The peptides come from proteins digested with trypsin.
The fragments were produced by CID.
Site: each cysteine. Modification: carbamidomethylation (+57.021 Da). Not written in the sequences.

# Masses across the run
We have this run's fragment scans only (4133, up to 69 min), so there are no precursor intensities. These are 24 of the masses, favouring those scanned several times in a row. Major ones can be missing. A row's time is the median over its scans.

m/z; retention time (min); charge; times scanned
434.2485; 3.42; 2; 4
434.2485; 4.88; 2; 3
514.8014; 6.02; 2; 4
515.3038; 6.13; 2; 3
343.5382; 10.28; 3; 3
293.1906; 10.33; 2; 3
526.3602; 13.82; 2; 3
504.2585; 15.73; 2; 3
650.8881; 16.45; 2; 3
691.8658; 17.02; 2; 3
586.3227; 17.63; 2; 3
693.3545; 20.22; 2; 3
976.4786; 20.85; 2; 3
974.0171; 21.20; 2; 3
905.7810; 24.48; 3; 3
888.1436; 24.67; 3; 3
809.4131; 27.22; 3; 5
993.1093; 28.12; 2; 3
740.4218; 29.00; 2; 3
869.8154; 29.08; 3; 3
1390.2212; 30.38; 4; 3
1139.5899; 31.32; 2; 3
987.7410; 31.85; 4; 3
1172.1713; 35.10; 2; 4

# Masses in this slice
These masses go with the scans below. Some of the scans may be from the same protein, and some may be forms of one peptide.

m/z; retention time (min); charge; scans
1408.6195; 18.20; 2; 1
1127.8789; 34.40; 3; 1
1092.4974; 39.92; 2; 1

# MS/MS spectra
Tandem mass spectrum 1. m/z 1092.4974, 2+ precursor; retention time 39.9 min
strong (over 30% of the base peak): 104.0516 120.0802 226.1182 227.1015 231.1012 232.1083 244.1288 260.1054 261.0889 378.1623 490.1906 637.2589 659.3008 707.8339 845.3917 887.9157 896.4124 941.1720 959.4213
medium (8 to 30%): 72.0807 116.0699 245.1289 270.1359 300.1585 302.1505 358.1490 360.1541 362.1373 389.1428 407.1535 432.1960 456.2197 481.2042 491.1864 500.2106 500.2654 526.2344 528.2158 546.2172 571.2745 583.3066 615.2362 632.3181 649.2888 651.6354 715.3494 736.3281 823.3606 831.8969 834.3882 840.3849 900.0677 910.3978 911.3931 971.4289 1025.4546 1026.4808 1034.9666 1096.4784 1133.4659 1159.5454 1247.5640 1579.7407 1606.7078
Fragment matches: y(1) 116.0699; y(2) 244.1288; y(9) 1025.4546; b(3) 302.1505; b(5) 546.2172; b(6) 659.3008; b(7) 845.3917; b(8) 959.4213; b(10) 1159.5454; b(14) 1579.7407; y(2)-H2O 226.1182; y(2)-NH3 227.1015; b(5)-H2O 528.2158; int(FTE-H2O) 360.1541; int(TEM) 362.1373; int(FTE) 378.1623; int(TEMQ) 490.1906; imm. V 72.0807; imm. M 104.0516; imm. F 120.0802
Proposed sequence: MGLEDIWNSLSSVFTEMQP (confidence 0.99)
Source protein: Chromosome 5 C1orf56 homolog (A0A9L0SLJ4)

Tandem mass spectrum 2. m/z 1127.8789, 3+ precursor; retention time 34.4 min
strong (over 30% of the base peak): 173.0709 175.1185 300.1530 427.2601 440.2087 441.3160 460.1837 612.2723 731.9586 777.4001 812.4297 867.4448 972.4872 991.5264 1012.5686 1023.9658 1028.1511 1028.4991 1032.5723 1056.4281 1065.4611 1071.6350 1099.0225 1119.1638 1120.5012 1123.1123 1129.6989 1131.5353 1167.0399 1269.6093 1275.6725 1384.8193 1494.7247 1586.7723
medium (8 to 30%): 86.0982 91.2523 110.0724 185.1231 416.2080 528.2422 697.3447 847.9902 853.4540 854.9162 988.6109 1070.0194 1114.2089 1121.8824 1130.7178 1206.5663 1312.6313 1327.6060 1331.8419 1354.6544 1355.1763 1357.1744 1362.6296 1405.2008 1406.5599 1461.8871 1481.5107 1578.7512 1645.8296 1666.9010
Fragment matches: none made
Proposed sequence: unknown

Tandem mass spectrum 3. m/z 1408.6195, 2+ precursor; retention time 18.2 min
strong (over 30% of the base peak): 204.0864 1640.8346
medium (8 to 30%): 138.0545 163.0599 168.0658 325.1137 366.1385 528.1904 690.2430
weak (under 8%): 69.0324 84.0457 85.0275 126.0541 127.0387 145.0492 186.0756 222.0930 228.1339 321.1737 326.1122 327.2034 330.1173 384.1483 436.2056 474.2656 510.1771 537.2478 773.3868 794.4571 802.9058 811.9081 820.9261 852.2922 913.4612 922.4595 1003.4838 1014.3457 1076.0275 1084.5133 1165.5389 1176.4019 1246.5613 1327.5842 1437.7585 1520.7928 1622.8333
Fragment matches: y(3) 321.1737; y(4) 436.2056; y(5) 537.2478; b(2) 228.1339; b(3) 327.2034; b(4) 474.2656; oxonium HexNAc fragment 138.0545; oxonium HexNAc-2H2O 168.0658; oxonium HexNAc-H2O 186.0756; oxonium HexNAc 204.0864; oxonium HexHexNAc 366.1385; oxonium Hex2HexNAc 528.1904; Y1 2+ 820.9261; Y2 2+ 922.4595; Y3 2+ 1003.4838; Y4 2+ 1084.5133; Y5 2+ 1165.5389; Y0 1437.7585; Y1 1640.8346
Proposed sequence: VQVFVTN(HexNAc2Hex6)LTDSSK (confidence 0.90)

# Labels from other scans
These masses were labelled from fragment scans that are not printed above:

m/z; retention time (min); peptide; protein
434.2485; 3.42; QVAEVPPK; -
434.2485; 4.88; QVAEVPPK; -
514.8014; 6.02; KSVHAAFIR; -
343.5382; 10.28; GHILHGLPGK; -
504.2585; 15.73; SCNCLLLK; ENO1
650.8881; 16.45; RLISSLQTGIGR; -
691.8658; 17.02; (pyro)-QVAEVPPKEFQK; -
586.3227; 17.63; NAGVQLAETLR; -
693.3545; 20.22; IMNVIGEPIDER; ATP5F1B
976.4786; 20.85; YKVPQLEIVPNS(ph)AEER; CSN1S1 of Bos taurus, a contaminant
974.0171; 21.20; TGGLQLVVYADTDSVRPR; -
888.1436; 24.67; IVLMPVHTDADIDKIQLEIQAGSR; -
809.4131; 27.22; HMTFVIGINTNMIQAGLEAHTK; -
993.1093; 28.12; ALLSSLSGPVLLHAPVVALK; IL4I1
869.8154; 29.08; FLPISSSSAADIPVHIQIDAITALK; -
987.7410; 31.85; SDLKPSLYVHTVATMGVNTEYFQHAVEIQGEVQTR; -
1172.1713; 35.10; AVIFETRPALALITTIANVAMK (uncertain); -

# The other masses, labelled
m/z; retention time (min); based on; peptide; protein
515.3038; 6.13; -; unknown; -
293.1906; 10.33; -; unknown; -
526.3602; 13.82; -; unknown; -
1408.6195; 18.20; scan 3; VQVFVTN(HexNAc2Hex6)LTDSSK; -
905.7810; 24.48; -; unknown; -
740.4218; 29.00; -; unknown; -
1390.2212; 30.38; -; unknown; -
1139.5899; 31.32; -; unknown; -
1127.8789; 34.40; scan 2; unknown; -
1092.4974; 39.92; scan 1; MGLEDIWNSLSSVFTEMQP; Chromosome 5 C1orf56 homolog (A0A9L0SLJ4)